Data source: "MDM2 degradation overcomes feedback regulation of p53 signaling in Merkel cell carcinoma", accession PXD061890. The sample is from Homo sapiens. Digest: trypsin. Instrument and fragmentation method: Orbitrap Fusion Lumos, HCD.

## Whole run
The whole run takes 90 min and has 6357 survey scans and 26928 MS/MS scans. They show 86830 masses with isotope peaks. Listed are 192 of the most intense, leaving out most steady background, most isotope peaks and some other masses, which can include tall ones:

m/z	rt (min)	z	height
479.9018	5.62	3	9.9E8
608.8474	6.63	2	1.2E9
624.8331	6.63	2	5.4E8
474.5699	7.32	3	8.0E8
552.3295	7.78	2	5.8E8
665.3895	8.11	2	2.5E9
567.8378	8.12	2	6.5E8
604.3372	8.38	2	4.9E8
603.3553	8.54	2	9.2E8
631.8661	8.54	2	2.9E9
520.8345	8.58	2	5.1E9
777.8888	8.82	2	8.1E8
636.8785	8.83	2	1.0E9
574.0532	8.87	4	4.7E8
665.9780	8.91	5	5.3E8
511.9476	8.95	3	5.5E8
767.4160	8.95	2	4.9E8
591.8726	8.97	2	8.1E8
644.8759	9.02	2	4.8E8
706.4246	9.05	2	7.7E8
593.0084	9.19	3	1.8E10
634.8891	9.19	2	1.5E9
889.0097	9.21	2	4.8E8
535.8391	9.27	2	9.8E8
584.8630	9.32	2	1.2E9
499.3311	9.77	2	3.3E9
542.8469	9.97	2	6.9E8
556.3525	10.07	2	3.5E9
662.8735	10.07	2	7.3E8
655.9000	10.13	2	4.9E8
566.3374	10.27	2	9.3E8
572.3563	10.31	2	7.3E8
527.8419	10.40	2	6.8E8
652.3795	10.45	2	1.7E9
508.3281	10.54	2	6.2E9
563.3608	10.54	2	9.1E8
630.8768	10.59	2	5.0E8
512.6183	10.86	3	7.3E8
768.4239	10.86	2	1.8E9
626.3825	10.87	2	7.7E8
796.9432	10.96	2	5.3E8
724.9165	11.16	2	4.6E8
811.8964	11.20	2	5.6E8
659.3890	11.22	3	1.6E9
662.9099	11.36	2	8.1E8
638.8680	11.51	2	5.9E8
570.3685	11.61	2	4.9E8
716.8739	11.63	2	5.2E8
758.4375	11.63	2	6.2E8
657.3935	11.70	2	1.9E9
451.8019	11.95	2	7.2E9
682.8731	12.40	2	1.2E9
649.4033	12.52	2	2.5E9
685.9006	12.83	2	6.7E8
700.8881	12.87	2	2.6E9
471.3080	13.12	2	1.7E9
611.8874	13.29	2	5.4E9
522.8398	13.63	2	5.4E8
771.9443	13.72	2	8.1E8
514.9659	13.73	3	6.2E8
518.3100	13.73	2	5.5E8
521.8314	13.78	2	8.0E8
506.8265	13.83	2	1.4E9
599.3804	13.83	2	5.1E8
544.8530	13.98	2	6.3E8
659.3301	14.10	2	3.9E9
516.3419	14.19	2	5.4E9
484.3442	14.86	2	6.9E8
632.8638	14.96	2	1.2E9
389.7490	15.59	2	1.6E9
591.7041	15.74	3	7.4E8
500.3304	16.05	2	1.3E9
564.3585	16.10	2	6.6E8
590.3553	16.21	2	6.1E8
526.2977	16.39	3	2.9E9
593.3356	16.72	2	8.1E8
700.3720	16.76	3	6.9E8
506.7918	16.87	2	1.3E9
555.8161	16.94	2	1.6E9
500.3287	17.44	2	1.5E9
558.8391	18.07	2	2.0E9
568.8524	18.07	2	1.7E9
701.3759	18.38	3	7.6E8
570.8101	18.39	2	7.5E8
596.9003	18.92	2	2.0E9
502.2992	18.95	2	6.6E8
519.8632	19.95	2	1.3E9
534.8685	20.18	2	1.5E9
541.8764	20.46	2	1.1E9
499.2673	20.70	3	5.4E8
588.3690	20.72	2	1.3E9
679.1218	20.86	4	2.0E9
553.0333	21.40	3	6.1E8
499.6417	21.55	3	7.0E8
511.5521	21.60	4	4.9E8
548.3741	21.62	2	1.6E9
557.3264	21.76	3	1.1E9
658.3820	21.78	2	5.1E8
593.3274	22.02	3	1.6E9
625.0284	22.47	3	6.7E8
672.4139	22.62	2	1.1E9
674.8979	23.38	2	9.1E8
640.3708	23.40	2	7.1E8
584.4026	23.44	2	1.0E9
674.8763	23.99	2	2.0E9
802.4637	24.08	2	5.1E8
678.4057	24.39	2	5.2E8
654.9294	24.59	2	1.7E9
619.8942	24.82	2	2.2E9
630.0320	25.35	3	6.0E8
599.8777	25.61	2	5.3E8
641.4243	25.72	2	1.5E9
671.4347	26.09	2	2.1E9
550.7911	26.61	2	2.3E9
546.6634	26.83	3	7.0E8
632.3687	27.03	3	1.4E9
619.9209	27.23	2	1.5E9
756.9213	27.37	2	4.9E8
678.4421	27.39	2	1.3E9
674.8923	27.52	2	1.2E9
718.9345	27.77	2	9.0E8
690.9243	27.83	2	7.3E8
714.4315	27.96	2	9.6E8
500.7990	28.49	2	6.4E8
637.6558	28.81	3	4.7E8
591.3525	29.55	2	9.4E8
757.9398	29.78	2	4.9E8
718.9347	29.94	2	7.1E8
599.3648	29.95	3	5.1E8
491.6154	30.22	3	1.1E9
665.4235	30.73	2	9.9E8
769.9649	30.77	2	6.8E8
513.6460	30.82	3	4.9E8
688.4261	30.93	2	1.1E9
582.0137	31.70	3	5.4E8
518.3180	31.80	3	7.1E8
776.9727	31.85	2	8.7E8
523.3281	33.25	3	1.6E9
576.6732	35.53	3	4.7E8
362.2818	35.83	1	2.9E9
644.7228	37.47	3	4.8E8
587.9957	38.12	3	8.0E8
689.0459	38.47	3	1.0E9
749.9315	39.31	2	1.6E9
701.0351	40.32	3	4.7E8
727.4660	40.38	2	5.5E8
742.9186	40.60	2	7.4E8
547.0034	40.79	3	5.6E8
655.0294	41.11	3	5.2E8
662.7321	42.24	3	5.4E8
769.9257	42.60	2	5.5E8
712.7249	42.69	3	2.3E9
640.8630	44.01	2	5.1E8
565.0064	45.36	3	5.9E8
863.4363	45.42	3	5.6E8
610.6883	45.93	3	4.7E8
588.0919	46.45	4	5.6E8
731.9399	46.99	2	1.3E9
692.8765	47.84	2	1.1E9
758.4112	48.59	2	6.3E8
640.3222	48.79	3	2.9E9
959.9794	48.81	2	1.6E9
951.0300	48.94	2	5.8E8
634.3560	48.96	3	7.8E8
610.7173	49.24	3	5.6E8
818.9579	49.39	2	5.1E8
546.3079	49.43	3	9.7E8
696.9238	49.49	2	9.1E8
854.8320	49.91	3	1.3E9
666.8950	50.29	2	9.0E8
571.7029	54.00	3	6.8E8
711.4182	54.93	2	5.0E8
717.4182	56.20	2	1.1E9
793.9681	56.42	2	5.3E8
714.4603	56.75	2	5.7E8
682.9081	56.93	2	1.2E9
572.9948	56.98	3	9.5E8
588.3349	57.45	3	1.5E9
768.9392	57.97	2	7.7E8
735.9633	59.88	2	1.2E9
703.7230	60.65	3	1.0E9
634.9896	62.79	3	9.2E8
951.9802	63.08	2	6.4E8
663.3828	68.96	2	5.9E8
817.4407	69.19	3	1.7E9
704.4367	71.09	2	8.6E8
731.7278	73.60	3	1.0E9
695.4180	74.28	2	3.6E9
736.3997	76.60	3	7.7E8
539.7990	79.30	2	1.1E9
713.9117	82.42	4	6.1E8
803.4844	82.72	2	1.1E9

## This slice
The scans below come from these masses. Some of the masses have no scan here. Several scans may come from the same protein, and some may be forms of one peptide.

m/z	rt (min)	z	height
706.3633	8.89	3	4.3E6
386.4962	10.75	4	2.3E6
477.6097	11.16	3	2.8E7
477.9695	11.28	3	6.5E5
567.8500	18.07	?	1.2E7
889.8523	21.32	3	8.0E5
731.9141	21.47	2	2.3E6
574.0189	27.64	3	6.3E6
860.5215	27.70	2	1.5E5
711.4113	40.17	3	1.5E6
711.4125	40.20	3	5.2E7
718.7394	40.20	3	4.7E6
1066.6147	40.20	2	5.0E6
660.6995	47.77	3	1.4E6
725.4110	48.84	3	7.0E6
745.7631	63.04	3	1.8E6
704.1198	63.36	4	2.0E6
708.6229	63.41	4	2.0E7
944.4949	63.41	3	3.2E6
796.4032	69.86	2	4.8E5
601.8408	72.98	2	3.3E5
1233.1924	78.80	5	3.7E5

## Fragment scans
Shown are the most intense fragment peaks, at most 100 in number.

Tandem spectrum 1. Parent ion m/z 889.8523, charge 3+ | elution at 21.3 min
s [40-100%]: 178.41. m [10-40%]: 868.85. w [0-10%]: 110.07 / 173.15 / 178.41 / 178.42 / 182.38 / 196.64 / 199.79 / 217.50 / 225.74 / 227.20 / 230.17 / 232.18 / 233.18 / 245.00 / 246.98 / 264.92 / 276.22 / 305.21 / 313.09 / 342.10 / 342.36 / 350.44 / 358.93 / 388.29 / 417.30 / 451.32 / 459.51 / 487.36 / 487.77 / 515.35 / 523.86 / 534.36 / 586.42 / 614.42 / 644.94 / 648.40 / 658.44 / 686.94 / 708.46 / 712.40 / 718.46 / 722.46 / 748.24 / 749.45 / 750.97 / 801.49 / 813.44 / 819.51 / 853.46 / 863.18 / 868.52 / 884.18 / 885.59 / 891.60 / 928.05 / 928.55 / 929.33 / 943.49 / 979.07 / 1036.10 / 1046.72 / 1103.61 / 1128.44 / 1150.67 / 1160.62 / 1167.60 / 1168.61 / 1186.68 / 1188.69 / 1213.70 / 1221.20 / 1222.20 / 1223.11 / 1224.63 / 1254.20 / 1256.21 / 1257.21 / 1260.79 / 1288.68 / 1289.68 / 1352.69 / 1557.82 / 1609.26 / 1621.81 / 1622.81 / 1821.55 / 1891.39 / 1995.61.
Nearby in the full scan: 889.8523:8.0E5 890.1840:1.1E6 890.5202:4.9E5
Fragment annotation: 451.32: y1 +K[TMTpro], 712.40: y3 +NM[Oxidation], 813.44: y4 +T, 1167.60: y7 +PQE, 1224.63: y8 +G, 1352.69: y10 +GA, 1621.81: y13 +PTA, 515.35: b2 +[TMTpro]-PI, 614.42: b3 +V, 1046.72: b4 +K[TMTpro], 523.86: b4++, 658.44: b7++ +PTA, 686.94: b8++ +G, 722.46: b9++ +A, 750.97: b10++ +G, 928.05: b13++ +PQE, 534.36: y2-CH4SO, 648.40: y3-CH4SO, 749.45: y4-CH4SO, 1103.61: y7-CH4SO, 1160.62: y8-CH4SO, 1288.68: y10-CH4SO, 1557.82: y13-CH4SO, 487.36: a2, 586.42: a3, 868.52: precursor-CH4SO+++, 884.18: precursor-NH3+++, 305.21: intact tag, 1289.68: y10-CH4SO isotope
Likeliest peptide: [TMTpro]-PIVK[TMTpro]PTAGAGPQETNM[Oxidation]K[TMTpro]
ID confidence: 0.99

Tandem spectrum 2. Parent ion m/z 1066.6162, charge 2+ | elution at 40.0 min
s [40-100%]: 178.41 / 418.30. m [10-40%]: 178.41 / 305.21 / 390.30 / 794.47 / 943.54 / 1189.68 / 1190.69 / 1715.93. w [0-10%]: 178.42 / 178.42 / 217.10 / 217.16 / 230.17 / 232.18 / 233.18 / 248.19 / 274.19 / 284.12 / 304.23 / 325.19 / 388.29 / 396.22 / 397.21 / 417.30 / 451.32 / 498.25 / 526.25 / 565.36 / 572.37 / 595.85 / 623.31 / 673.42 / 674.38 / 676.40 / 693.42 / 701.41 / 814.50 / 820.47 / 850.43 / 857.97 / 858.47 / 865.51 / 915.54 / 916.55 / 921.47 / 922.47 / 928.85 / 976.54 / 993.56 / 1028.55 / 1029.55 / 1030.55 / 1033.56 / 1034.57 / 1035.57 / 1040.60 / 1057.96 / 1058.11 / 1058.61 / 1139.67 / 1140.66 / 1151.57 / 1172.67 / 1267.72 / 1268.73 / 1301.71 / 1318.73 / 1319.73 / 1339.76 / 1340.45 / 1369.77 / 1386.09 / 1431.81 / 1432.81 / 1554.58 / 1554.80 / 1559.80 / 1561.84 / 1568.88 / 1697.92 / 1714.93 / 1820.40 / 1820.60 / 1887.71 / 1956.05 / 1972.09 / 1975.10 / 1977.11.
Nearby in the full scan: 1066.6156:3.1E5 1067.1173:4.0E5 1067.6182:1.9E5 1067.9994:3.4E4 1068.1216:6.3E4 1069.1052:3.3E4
Fragment annotation: 451.32: y1 +K[TMTpro], 565.36: y2 +N, 693.42: y3 +Q, 794.47: y4 +T, 865.51: y5 +A, 993.56: y6 +Q, 1189.68: y8 +PV, 1318.73: y9 +E, 1431.81: y10 +L, 1714.93: y13 +PGE, 857.97: y13++, 418.30: b1 +[TMTpro]-L, 572.37: b3 +PG, 701.41: b4 +E, 814.50: b5 +L, 943.54: b6 +E, 1040.60: b7 +P, 1139.67: b8 +V, 1267.72: b9 +Q, 676.40: y3-NH3, 976.54: y6-NH3, 1172.67: y8-NH3, 390.30: a1, 673.42: a4, 915.54: a6, 1058.11: precursor-NH3++, 284.12: internal-PGE, 325.19: internal-PVQ, 396.22: internal-PVQA, 397.21: internal-PGEL, 526.25: internal-PGELE, 623.31: internal-PGELEP, 305.21: intact tag, 1058.61: precursor-NH3++ isotope, 1190.69: y8 isotope, 1268.73: b9 isotope
Likeliest peptide: [TMTpro]-LPGELEPVQATQNK[TMTpro]
ID confidence: 0.99

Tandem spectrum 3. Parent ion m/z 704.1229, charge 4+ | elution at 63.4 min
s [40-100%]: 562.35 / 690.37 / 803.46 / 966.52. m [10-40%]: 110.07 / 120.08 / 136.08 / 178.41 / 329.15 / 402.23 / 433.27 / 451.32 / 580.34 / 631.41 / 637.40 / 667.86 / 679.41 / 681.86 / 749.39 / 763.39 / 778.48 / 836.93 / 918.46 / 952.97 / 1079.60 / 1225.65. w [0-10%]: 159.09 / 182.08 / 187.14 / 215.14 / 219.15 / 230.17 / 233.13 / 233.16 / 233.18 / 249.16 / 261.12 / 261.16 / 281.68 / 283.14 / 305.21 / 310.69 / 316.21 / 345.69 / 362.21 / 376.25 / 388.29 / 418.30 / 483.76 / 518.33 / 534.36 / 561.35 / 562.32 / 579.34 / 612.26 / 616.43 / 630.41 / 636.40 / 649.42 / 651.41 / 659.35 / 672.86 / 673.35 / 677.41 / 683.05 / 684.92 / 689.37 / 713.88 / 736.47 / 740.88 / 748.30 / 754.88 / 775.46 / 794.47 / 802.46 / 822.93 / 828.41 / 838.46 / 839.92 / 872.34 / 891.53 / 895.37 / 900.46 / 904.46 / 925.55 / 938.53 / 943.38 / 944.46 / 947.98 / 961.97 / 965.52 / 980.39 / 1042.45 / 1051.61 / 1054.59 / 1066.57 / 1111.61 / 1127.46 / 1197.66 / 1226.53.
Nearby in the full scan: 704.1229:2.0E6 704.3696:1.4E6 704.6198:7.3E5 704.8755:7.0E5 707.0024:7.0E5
Fragment annotation: 451.32: y1 +K[TMTpro], 534.36: y2 +T[Dehydrated], 631.41: y3 +P, 316.21: y3++, 794.47: y4 +Y, 891.53: y5 +P, 433.27: b1 +[TMTpro]-Q, 580.34: b2 +F, 679.41: b3 +V, 778.48: b4 +V, 925.55: b5 +F, 1054.59: b6 +E, 1111.61: b7 +G, 1225.65: b8 +N, 681.86: b9++ +H, 763.39: b10++ +Y, 836.93: b11++ +F, 918.46: b12++ +Y, 961.97: b13++ +S, 672.86: b9-H2O++, 673.35: b9-NH3++, 754.88: b10-NH3++, 828.41: b11-NH3++, 952.97: b13-H2O++, 651.41: a3, 1197.66: a8, 233.13: internal-PY-CO, 261.12: internal-PY, 110.07: imm(H), 120.08: imm(F), 136.08: imm(Y), 305.21: intact tag
Likeliest peptide: [TMTpro]-QFVVFEGNHYFYSPYPT[Dehydrated]K[TMTpro]
ID confidence: 0.90

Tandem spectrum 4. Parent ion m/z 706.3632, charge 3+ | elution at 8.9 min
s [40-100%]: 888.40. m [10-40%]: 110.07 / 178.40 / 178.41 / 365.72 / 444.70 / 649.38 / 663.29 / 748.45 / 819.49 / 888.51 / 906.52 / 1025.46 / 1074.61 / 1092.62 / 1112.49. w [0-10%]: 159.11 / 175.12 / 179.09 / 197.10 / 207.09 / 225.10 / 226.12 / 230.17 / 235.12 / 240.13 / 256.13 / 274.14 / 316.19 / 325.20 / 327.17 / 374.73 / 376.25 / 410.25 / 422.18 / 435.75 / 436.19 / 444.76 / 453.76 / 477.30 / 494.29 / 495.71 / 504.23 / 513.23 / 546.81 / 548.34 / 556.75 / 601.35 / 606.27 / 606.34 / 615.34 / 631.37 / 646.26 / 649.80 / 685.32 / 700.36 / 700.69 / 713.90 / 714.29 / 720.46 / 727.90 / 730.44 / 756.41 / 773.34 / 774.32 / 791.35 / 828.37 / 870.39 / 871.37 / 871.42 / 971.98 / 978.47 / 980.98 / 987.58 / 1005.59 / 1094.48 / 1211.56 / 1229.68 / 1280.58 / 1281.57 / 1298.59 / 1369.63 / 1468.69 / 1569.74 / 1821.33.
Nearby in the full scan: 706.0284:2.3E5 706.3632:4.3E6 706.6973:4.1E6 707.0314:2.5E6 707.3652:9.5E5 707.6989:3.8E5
Fragment annotation: 175.12: y1 +R, 422.18: y3 +SC[Carbamidomethyl], 606.27: y5 +PS, 663.29: y6 +G, 791.35: y7 +Q, 888.40: y8 +P, 444.70: y8++, 1025.46: y9 +H, 513.23: y9++, 1112.49: y10 +S, 556.75: y10++, 1211.56: y11 +V, 1298.59: y12 +S, 649.80: y12++, 1369.63: y13 +A, 685.32: y13++, 1468.69: y14 +V, 1569.74: y15 +T, 871.42: y17++ +TA, 376.25: b1 +[TMTpro]-A, 477.30: b2 +T, 548.34: b3 +A, 649.38: b4 +T, 748.45: b5 +V, 819.49: b6 +A, 906.52: b7 +S, 1005.59: b8 +V, 1092.62: b9 +S, 1229.68: b10 +H, 615.34: b10++, 727.90: b12++ +PQ, 756.41: b13++ +G, 971.98: b17++, 646.26: y6-NH3, 773.34: y7-H2O, 774.32: y7-NH3, 870.39: y8-H2O, 871.37: y8-NH3, 436.19: y8-NH3++, 504.23: y9-H2O++, 1094.48: y10-H2O, 1280.58: y12-H2O, 1281.57: y12-NH3, 631.37: b4-H2O, 730.44: b5-H2O, 888.51: b7-H2O, 987.58: b8-H2O, 1074.61: b9-H2O, 606.34: b10-H2O++, 720.46: a5, 700.36: precursor-H2O+++, 700.69: precursor-NH3+++, 197.10: internal-SH-CO, 207.09: internal-SH-H2O, 225.10: internal-SH, 226.12: internal-PQ, 235.12: internal-HP, 256.13: internal-TAT-H2O, 274.14: internal-TAT, 110.07: imm(H)
Likeliest peptide: [TMTpro]-ATATVASVSHPQGPSSC[Carbamidomethyl]R
ID confidence: 0.99

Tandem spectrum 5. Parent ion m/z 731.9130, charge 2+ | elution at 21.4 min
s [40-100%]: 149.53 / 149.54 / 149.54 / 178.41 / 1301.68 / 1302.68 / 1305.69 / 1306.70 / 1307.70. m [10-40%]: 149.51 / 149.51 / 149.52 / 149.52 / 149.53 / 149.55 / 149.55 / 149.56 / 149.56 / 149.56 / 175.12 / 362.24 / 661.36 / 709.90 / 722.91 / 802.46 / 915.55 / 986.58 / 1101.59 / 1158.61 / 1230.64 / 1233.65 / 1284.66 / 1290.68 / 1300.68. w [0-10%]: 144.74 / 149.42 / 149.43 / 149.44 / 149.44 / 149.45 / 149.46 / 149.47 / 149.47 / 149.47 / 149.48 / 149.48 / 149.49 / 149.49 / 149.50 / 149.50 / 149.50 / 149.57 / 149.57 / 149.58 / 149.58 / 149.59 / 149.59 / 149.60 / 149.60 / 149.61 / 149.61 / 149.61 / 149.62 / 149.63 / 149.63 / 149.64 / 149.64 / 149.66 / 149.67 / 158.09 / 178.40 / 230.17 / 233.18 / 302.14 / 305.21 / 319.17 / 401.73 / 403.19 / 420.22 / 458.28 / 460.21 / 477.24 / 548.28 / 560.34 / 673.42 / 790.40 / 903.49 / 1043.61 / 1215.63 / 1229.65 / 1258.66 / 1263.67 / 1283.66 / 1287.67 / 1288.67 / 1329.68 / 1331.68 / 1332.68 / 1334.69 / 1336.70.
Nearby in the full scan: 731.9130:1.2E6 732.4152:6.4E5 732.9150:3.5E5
Fragment annotation: 175.12: y1 +R, 319.17: y3 +GS, 420.22: y4 +T, 477.24: y5 +G, 548.28: y6 +A, 661.36: y7 +L, 790.40: y8 +E, 903.49: y9 +L, 1101.59: y11 +PT, 362.24: b1 +[TMTpro]-G, 560.34: b3 +PT, 673.42: b4 +L, 802.46: b5 +E, 915.55: b6 +L, 986.58: b7 +A, 1043.61: b8 +G, 158.09: y1-NH3, 302.14: y3-NH3, 403.19: y4-NH3, 460.21: y5-NH3, 722.91: precursor-H2O++, 305.21: intact tag
Likeliest peptide: [TMTpro]-GPTLELAGTGSR
ID confidence: 0.99

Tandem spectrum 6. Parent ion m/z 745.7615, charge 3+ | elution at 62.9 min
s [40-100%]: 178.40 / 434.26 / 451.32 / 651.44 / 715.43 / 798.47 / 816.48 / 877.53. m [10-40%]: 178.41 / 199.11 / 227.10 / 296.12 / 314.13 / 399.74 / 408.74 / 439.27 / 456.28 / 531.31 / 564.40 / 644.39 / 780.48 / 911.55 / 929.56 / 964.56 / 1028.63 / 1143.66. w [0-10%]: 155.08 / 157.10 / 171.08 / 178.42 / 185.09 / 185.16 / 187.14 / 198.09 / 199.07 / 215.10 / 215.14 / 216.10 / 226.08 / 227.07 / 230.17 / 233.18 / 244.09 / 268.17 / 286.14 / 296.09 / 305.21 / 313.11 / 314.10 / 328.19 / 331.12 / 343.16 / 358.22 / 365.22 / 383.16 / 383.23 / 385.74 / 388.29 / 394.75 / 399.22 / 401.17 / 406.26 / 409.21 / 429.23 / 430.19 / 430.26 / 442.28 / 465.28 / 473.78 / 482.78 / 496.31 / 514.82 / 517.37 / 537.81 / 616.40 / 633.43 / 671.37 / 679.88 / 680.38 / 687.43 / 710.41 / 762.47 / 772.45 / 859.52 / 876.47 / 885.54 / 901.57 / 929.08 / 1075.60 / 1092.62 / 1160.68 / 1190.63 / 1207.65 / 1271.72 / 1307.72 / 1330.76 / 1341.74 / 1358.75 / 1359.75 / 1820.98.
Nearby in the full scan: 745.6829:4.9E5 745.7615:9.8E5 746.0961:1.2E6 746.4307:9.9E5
Fragment annotation: 451.32: y1 +K[TMTpro], 564.40: y2 +L, 651.44: y3 +S, 780.48: y4 +E, 877.53: y5 +P, 439.27: y5++, 964.56: y6 +S, 482.78: y6++, 1092.62: y7 +Q, 1207.65: y8 +D, 710.41: y10++ +LV, 434.26: b1 +[TMTpro]-E, 531.31: b2 +P, 644.39: b3 +L, 715.43: b4 +A, 816.48: b5 +T, 929.56: b6 +L, 1028.63: b7 +V, 1143.66: b8 +D, 1271.72: b9 +Q, 1358.75: b10 +S, 633.43: y3-H2O, 762.47: y4-H2O, 859.52: y5-H2O, 430.26: y5-H2O++, 473.78: y6-H2O++, 1075.60: y7-NH3, 537.81: y7-H2O++, 798.47: b5-H2O, 911.55: b6-H2O, 406.26: a1, 616.40: a3, 687.43: a4, 901.57: a6, 1330.76: a10, 157.10: internal-SP-CO, 185.09: internal-SP, 187.14: internal-TL-CO, 198.09: internal-QS-H2O, 199.11: internal-PE-CO, 215.10: internal-VD, 215.14: internal-TL, 216.10: internal-QS, 227.10: internal-PE, 244.09: internal-DQ, 296.12: internal-SPE-H2O, 313.11: internal-DQS-H2O, 314.13: internal-SPE, 328.19: internal-LVD, 331.12: internal-DQS, 343.16: internal-VDQ, 383.23: internal-PLAT, 401.17: internal-SPES, 429.23: internal-TLVD, 430.19: internal-VDQS, 496.31: internal-PLATL, 305.21: intact tag, 1359.75: b10 isotope
Likeliest peptide: [TMTpro]-EPLATLVDQSPESLK[TMTpro]
ID confidence: 0.99

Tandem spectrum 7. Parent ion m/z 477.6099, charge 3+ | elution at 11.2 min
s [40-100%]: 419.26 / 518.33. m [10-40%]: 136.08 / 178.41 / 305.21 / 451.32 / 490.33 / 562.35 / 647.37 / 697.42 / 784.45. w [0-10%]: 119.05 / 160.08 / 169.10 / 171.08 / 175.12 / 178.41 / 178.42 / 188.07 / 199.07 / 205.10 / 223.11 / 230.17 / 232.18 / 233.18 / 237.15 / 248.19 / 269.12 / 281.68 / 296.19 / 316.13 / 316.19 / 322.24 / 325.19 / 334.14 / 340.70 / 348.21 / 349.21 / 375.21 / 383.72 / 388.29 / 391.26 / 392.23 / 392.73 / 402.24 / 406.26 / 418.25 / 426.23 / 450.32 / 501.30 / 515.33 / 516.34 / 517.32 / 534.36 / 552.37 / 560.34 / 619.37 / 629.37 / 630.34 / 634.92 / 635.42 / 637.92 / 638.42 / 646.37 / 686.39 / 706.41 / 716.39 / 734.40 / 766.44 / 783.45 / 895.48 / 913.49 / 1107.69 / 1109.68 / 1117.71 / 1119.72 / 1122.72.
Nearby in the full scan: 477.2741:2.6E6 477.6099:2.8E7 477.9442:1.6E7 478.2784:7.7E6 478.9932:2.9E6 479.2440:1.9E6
Fragment annotation: 451.32: y1 +K[TMTpro], 534.36: y2 +T[Dehydrated], 697.42: y3 +Y, 349.21: y3++, 784.45: y4 +S, 392.73: y4++, 913.49: y5 +E, 419.26: b1 +[TMTpro]-N, 518.33: b2 +V, 647.37: b3 +E, 734.40: b4 +S, 516.34: y2-H2O, 340.70: y3-NH3++, 766.44: y4-H2O, 383.72: y4-H2O++, 895.48: y5-H2O, 501.30: b2-NH3, 630.34: b3-NH3, 716.39: b4-H2O, 391.26: a1, 490.33: a2, 619.37: a3, 706.41: a4, 316.13: internal-SYT[Dehydrated]-H2O, 334.14: internal-SYT[Dehydrated], 136.08: imm(Y), 305.21: intact tag
Likeliest peptide: [TMTpro]-NVESYT[Dehydrated]K[TMTpro]
ID confidence: 0.90

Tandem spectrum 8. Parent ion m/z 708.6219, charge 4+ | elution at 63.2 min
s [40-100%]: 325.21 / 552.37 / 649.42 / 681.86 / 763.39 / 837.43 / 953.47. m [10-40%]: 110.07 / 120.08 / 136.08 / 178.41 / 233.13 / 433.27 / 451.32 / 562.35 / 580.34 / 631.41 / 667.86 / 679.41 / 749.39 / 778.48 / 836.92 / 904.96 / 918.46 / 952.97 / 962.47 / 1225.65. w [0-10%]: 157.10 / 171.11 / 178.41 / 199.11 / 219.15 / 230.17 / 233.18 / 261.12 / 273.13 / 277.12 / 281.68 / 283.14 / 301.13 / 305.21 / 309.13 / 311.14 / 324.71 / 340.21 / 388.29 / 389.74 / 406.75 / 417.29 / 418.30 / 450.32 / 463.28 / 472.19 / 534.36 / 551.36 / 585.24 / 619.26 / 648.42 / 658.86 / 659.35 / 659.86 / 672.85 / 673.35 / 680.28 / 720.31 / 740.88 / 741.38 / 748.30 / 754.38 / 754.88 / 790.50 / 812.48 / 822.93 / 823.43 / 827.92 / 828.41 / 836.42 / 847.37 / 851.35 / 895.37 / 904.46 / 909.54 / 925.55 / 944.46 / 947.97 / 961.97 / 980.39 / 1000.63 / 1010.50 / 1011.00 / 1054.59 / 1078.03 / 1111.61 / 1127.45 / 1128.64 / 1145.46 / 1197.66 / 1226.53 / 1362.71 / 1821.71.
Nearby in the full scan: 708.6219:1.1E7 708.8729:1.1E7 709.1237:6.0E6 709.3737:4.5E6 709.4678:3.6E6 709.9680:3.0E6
Against scan 3, this peptide measures about 18.00 Da heavier. The peaks in common include scan 3's b7, b8, b9++, b10++, b11++, b12++, b13++ and y1. Moved by the same mass, divided by the ion's charge: that scan's y3 to 649.42, y3++ to 325.21, y4 to 812.48, y5 to 909.54.
Fragment annotation: 451.32: y1 +K[TMTpro], 552.37: y2 +T, 649.42: y3 +P, 325.21: y3++, 812.48: y4 +Y, 406.75: y4++, 909.54: y5 +P, 433.27: b1 +[TMTpro]-Q, 580.34: b2 +F, 679.41: b3 +V, 778.48: b4 +V, 925.55: b5 +F, 1054.59: b6 +E, 1111.61: b7 +G, 1225.65: b8 +N, 1362.71: b9 +H, 681.86: b9++, 763.39: b10++ +Y, 836.92: b11++ +F, 918.46: b12++ +Y, 961.97: b13++ +S, 1010.50: b14++ +P, 534.36: y2-H2O, 631.41: y3-H2O, 672.85: b9-H2O++, 673.35: b9-NH3++, 754.38: b10-H2O++, 754.88: b10-NH3++, 827.92: b11-H2O++, 828.41: b11-NH3++, 952.97: b13-H2O++, 953.47: b13-NH3++, 1197.66: a8, 171.11: internal-PT-CO, 199.11: internal-PT, 233.13: internal-PY-CO, 261.12: internal-PY, 273.13: internal-HY-CO, 277.12: internal-FE, 283.14: internal-YF-CO, 301.13: internal-HY, 309.13: internal-GNH, 311.14: internal-YF, 472.19: internal-GNHY, 110.07: imm(H), 120.08: imm(F), 136.08: imm(Y), 305.21: intact tag, 837.43: b11++ isotope, 962.47: b13++ isotope, 1011.00: b14++ isotope
Likeliest peptide: [TMTpro]-QFVVFEGNHYFYSPYPTK[TMTpro]
ID confidence: 0.99

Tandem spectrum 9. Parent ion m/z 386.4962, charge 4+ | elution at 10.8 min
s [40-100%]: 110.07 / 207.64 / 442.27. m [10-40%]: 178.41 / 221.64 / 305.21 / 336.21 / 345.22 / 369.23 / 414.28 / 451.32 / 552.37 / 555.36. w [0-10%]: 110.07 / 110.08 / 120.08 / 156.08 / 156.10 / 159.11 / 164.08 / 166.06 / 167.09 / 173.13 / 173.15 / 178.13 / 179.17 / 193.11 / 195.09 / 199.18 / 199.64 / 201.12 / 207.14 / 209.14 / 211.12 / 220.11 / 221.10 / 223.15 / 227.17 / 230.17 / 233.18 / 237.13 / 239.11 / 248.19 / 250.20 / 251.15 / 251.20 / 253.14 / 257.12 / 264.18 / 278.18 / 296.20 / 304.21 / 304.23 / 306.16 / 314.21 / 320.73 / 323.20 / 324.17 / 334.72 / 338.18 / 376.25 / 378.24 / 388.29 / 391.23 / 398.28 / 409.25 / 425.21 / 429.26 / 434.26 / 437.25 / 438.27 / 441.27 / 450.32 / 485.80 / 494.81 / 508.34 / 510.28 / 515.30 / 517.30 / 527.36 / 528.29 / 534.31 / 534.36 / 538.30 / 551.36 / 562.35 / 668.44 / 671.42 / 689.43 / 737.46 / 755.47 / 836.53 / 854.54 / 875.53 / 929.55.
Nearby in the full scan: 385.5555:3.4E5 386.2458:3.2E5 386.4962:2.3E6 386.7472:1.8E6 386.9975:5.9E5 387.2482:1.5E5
Fragment annotation: 451.32: y1 +K[TMTpro], 552.37: y2 +T, 689.43: y3 +H, 345.22: y3++, 875.53: y5 +SV, 438.27: y5++, 494.81: y6++ +L, 442.27: b1 +[TMTpro]-H, 221.64: b1++, 555.36: b2 +I, 278.18: b2++, 668.44: b3 +L, 334.72: b3++, 755.47: b4 +S, 378.24: b4++, 854.54: b5 +V, 534.36: y2-H2O, 671.42: y3-H2O, 336.21: y3-H2O++, 429.26: y5-H2O++, 485.80: y6-H2O++, 737.46: b4-H2O, 369.23: b4-H2O++, 836.53: b5-H2O, 414.28: a1, 527.36: a2, 173.13: internal-LS-CO, 199.18: internal-IL-CO, 201.12: internal-LS, 209.14: internal-VH-CO, 211.12: internal-HT-CO, 221.10: internal-HT-H2O, 227.17: internal-IL, 237.13: internal-VH, 239.11: internal-HT, 296.20: internal-ILS-H2O, 306.16: internal-SVH-H2O, 314.21: internal-ILS, 324.17: internal-SVH, 338.18: internal-VHT, 425.21: internal-SVHT, 437.25: internal-LSVH, 110.07: imm(H), 305.21: intact tag
Likeliest peptide: [TMTpro]-HILSVHTK[TMTpro]
ID confidence: 0.50
Not ruled out: [TMTpro]-HIISVHTK[TMTpro] (prob. 0.50)
Leucine and isoleucine cannot be told apart here.

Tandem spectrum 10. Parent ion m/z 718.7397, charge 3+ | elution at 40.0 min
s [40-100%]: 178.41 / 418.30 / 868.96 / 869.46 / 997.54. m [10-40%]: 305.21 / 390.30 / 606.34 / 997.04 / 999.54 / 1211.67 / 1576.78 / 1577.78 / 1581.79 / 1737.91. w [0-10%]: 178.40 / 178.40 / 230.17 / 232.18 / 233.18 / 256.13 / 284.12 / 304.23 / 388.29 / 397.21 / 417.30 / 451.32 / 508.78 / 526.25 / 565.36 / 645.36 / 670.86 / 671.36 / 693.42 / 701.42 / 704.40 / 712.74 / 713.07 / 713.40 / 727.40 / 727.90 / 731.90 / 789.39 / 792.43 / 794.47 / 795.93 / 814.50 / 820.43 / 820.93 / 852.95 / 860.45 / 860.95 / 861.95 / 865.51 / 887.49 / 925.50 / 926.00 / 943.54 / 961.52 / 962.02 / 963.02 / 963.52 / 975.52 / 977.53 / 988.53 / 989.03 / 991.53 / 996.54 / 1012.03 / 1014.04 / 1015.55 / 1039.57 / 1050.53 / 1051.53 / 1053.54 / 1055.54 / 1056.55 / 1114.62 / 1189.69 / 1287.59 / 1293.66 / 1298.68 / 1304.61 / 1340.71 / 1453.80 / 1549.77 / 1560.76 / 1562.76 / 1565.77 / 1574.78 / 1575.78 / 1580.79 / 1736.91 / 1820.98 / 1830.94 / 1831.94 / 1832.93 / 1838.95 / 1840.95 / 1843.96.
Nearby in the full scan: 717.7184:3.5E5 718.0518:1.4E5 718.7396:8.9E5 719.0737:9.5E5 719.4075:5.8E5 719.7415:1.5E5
Fragment annotation: none
Likeliest peptide: unassigned

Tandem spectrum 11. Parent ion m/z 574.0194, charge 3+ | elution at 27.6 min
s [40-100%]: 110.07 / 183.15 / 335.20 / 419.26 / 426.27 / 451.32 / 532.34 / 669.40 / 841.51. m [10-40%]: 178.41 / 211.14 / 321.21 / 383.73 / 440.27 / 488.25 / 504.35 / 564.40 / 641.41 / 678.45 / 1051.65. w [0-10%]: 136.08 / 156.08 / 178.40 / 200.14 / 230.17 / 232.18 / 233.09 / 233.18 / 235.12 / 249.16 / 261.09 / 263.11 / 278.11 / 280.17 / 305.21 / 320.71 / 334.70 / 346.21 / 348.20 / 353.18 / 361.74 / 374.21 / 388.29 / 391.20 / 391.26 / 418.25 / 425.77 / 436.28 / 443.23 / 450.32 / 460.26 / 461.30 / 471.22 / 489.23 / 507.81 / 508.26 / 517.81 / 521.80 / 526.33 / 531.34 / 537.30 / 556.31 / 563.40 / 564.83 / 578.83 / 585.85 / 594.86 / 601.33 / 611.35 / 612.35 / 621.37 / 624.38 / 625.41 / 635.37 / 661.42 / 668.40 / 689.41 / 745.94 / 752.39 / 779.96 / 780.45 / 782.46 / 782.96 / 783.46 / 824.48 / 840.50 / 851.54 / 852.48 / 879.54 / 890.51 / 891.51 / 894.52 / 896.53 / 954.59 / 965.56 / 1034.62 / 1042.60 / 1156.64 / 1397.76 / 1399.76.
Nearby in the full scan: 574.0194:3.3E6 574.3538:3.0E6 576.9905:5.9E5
Fragment annotation: 451.32: y1 +K[TMTpro], 564.40: y2 +I, 678.45: y3 +N, 841.51: y4 +Y, 954.59: y5 +I, 1051.65: y6 +P, 526.33: y6++, 594.86: y7++ +H, 419.26: b1 +[TMTpro]-N, 532.34: b2 +I, 669.40: b3 +H, 335.20: b3++, 383.73: b4++ +P, 879.54: b5 +I, 440.27: b5++, 1042.60: b6 +Y, 521.80: b6++, 1156.64: b7 +N, 578.83: b7++, 635.37: b8++ +I, 661.42: y3-NH3, 824.48: y4-NH3, 1034.62: y6-NH3, 517.81: y6-NH3++, 391.26: a1, 504.35: a2, 641.41: a3, 851.54: a5, 183.15: internal-PI-CO, 211.14: internal-PI, 235.12: internal-HP, 278.11: internal-YN, 348.20: internal-IHP, 374.21: internal-PIY, 391.20: internal-IYN, 488.25: internal-PIYN, 601.33: internal-PIYNI, 110.07: imm(H), 136.08: imm(Y), 305.21: intact tag
Likeliest peptide: [TMTpro]-NIHPIYNIK[TMTpro]
ID confidence: 0.99

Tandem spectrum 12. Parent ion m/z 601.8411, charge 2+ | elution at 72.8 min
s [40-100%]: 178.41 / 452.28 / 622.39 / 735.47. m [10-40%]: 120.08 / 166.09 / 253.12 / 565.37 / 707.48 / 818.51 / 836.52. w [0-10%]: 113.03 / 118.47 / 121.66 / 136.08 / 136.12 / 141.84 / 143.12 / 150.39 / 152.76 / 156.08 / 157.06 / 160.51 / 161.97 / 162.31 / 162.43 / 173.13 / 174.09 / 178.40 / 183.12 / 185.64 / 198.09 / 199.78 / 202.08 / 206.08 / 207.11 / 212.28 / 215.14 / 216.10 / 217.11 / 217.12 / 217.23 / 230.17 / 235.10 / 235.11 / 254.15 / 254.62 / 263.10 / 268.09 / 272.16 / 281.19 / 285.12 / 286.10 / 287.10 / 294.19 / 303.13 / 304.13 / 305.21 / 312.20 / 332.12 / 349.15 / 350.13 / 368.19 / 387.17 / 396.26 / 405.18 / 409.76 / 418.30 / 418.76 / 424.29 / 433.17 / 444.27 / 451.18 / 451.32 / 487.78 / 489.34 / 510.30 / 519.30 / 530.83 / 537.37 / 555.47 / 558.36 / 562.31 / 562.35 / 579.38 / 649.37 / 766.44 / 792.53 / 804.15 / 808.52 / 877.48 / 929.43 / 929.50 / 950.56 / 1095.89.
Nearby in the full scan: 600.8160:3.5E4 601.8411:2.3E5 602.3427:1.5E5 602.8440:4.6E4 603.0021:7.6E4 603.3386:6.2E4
Fragment annotation: none
Likeliest peptide: no confident match

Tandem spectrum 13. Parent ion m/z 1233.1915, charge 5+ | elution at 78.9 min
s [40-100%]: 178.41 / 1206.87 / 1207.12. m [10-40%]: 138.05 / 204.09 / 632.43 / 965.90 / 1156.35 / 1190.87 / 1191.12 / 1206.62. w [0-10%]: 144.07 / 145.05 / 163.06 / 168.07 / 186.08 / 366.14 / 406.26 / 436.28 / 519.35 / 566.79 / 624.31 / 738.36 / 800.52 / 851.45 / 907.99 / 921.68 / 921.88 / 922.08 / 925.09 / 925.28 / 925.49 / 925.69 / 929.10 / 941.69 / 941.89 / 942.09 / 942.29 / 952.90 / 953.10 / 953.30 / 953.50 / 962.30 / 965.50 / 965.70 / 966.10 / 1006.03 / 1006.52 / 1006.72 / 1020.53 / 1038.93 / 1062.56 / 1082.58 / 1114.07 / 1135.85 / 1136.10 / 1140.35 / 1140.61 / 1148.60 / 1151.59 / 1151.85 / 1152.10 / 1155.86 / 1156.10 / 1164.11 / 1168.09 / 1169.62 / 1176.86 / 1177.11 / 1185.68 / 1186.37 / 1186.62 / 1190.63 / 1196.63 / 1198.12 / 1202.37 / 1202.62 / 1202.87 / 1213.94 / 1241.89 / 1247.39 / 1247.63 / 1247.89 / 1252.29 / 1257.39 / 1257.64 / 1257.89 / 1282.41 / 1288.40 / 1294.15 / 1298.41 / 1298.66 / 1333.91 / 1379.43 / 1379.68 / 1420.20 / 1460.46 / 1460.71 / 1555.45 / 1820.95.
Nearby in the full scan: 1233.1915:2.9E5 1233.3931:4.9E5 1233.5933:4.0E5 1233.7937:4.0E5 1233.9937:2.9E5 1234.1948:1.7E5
Fragment annotation: 566.79: y9++, 624.31: y10++ +D, 738.36: y12++ +LD, 851.45: y14++ +LI, 907.99: y15++ +L, 1114.07: y19++, 406.26: b1 +[TMTpro]-T, 519.35: b2 +I, 632.43: b3 +L, 800.52: b5 +PA, 1185.68: b9, 1006.03: b15++, 1062.56: b16++ +I, 138.05: ox HexNAc fragment, 144.07: ox HexNAc fragment, 168.07: ox HexNAc-2H2O, 186.08: ox HexNAc-H2O, 204.09: ox HexNAc, 366.14: ox HexHexNAc, 965.50: Y1^5, 1155.86: Y0++++, 1206.62: Y1++++, 1257.39: Y2++++, 965.70: Y1^5 isotope, 965.90: Y1^5 2nd isotope, 966.10: Y1^5 3rd isotope, 1156.10: Y0++++ isotope, 1156.35: Y0++++ 2nd isotope, 1206.87: Y1++++ isotope, 1207.12: Y1++++ 2nd isotope, 1257.64: Y2++++ isotope, 1257.89: Y2++++ 2nd isotope
Likeliest peptide: [TMTpro]-TILPAAAQDVYYRDEIGN[Glycan:HexNAc2Hex7]VSTSHLLILDDSVEM[Oxidation]EIRPR via the M+1 peak
ID confidence: 0.90

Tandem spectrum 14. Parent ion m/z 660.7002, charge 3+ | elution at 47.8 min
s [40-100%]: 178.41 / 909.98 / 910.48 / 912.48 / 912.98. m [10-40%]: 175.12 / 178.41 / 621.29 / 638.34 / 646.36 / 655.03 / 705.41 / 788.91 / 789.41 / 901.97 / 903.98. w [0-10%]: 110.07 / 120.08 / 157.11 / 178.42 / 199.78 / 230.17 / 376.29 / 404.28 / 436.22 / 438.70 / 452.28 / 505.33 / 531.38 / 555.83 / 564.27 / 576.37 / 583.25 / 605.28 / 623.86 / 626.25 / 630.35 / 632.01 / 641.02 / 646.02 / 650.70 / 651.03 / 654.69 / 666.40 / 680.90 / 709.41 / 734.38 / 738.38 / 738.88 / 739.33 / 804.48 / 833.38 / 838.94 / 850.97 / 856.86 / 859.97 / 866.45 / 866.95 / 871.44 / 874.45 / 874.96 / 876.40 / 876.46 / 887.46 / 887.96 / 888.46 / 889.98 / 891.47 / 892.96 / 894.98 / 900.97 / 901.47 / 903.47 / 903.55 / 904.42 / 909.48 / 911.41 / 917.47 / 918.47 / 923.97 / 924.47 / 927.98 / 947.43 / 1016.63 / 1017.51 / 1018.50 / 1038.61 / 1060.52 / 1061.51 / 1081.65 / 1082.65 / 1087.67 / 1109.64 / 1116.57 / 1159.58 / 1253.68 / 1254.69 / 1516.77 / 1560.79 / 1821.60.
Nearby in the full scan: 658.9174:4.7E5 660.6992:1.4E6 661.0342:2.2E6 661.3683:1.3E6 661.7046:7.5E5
Fragment annotation: none
Likeliest peptide: not identified

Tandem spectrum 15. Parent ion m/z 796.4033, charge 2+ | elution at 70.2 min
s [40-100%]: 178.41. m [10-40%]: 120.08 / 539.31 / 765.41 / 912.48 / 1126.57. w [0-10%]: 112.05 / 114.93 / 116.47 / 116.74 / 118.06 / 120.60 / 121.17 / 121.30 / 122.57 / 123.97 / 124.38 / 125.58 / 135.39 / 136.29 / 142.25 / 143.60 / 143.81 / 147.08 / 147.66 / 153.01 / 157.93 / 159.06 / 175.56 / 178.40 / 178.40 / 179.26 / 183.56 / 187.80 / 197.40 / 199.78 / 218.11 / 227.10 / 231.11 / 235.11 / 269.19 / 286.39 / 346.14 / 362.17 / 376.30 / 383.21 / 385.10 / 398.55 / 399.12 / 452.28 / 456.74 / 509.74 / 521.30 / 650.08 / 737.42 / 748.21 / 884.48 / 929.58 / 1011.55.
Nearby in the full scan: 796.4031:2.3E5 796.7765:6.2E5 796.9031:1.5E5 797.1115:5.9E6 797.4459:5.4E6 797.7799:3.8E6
Fragment annotation: 147.08: y1 +Q, 218.11: y2 +A, 452.28: b1 +[TMTpro]-F, 539.31: b2 +S, 765.41: b4 +PE, 912.48: b5 +F, 1011.55: b6 +V, 1126.57: b7 +D, 521.30: b2-H2O, 884.48: a5, 362.17: internal-FVD, 120.08: imm(F)
Likeliest peptide: [TMTpro]-FSPEFVDFTAQ
ID confidence: 0.99

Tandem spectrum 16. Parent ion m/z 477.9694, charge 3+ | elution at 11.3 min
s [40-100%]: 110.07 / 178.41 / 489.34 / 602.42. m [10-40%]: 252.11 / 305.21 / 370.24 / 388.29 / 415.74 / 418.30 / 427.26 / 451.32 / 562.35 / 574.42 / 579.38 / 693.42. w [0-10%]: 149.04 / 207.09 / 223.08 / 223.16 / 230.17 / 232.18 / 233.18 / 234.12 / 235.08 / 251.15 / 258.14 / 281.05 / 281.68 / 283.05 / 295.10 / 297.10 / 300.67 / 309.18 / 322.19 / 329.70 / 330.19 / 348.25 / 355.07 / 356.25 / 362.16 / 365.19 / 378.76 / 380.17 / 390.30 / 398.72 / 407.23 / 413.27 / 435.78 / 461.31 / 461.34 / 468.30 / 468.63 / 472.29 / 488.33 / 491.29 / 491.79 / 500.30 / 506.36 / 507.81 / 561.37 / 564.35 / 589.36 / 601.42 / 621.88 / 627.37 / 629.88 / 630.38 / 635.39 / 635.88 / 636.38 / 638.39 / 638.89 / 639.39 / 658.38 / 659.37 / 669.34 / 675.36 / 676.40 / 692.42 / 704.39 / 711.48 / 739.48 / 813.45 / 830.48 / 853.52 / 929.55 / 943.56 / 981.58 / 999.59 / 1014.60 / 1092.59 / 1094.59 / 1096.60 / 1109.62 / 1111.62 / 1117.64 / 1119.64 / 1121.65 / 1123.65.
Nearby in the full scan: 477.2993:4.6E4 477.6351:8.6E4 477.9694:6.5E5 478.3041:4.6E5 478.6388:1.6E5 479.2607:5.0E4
Fragment annotation: 451.32: y1 +K[TMTpro], 579.38: y2 +Q, 693.42: y3 +N, 830.48: y4 +H, 415.74: y4++, 943.56: y5 +L, 1014.60: y6 +A, 507.81: y6++, 418.30: b1 +[TMTpro]-I, 489.34: b2 +A, 602.42: b3 +L, 739.48: b4 +H, 370.24: b4++, 853.52: b5 +N, 427.26: b5++, 981.58: b6 +Q, 491.29: b6++, 561.37: y2-H2O, 562.35: y2-NH3, 281.68: y2-NH3++, 676.40: y3-NH3, 813.45: y4-NH3, 407.23: y4-NH3++, 390.30: a1, 461.34: a2, 574.42: a3, 711.48: a4, 223.16: internal-LH-CO, 251.15: internal-LH, 252.11: internal-HN, 322.19: internal-ALH, 365.19: internal-LHN, 380.17: internal-HNQ, 110.07: imm(H), 305.21: intact tag
Likeliest peptide: [TMTpro]-IALHNQK[TMTpro]
ID confidence: 0.99

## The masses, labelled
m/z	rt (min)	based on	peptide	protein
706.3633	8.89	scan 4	[TMTpro]-ATATVASVSHPQGPSSC[Carbamidomethyl]R	ASXL2
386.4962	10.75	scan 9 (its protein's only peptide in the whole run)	[TMTpro]-HILSVHTK[TMTpro] (I or L uncertain)	ZFY (or a close relative) (rests on one peptide)
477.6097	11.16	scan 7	[TMTpro]-NVESYT[Dehydrated]K[TMTpro]	RPN1
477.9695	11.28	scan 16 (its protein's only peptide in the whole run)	[TMTpro]-IALHNQK[TMTpro]	CRTC1 (rests on one peptide)
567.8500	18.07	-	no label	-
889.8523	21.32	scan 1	[TMTpro]-PIVK[TMTpro]PTAGAGPQETNM[Oxidation]K[TMTpro]	ASXL2
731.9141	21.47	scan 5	[TMTpro]-GPTLELAGTGSR	ASXL2
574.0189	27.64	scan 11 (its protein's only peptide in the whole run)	[TMTpro]-NIHPIYNIK[TMTpro]	KRR1 (rests on one peptide)
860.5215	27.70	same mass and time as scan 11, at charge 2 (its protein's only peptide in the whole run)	[TMTpro]-NIHPIYNIK[TMTpro]	KRR1 (rests on one peptide)
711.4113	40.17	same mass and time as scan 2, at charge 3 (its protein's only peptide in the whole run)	[TMTpro]-LPGELEPVQATQNK[TMTpro]	EIF3G (rests on one peptide)
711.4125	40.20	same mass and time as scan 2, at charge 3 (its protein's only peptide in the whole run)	[TMTpro]-LPGELEPVQATQNK[TMTpro]	EIF3G (rests on one peptide)
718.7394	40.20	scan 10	no label	-
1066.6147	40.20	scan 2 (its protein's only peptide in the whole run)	[TMTpro]-LPGELEPVQATQNK[TMTpro]	EIF3G (rests on one peptide)
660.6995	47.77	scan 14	no label	-
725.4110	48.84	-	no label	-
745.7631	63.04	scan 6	[TMTpro]-EPLATLVDQSPESLK[TMTpro]	ASXL2
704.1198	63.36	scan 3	[TMTpro]-QFVVFEGNHYFYSPYPT[Dehydrated]K[TMTpro]	RPN1
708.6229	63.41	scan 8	[TMTpro]-QFVVFEGNHYFYSPYPTK[TMTpro]	RPN1
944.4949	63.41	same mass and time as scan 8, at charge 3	[TMTpro]-QFVVFEGNHYFYSPYPTK[TMTpro]	RPN1
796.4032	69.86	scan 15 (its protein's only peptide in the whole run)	[TMTpro]-FSPEFVDFTAQ	MAP2K3 (rests on one peptide)
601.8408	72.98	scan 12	no label	-
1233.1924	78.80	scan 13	[TMTpro]-TILPAAAQDVYYRDEIGN[Glycan:HexNAc2Hex7]VSTSHLLILDDSVEM[Oxidation]EIRPR via the M+1 peak	RPN1

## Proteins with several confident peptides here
- Scans 1, 4, 5 and 6: 4 peptides of Putative Polycomb group protein ASXL2 (ASXL2, Q76L83). These scans cover residues 536-567, 726-737 and 811-828 of its 1435 residues.
- Scans 3, 7, 8 and 13: 3 peptides of Dolichyl-diphosphooligosaccharide--protein glycosyltransferase subunit 1 (RPN1, P04843). These scans cover residues 152-169, 181-187 and 282-319 of its 607 residues.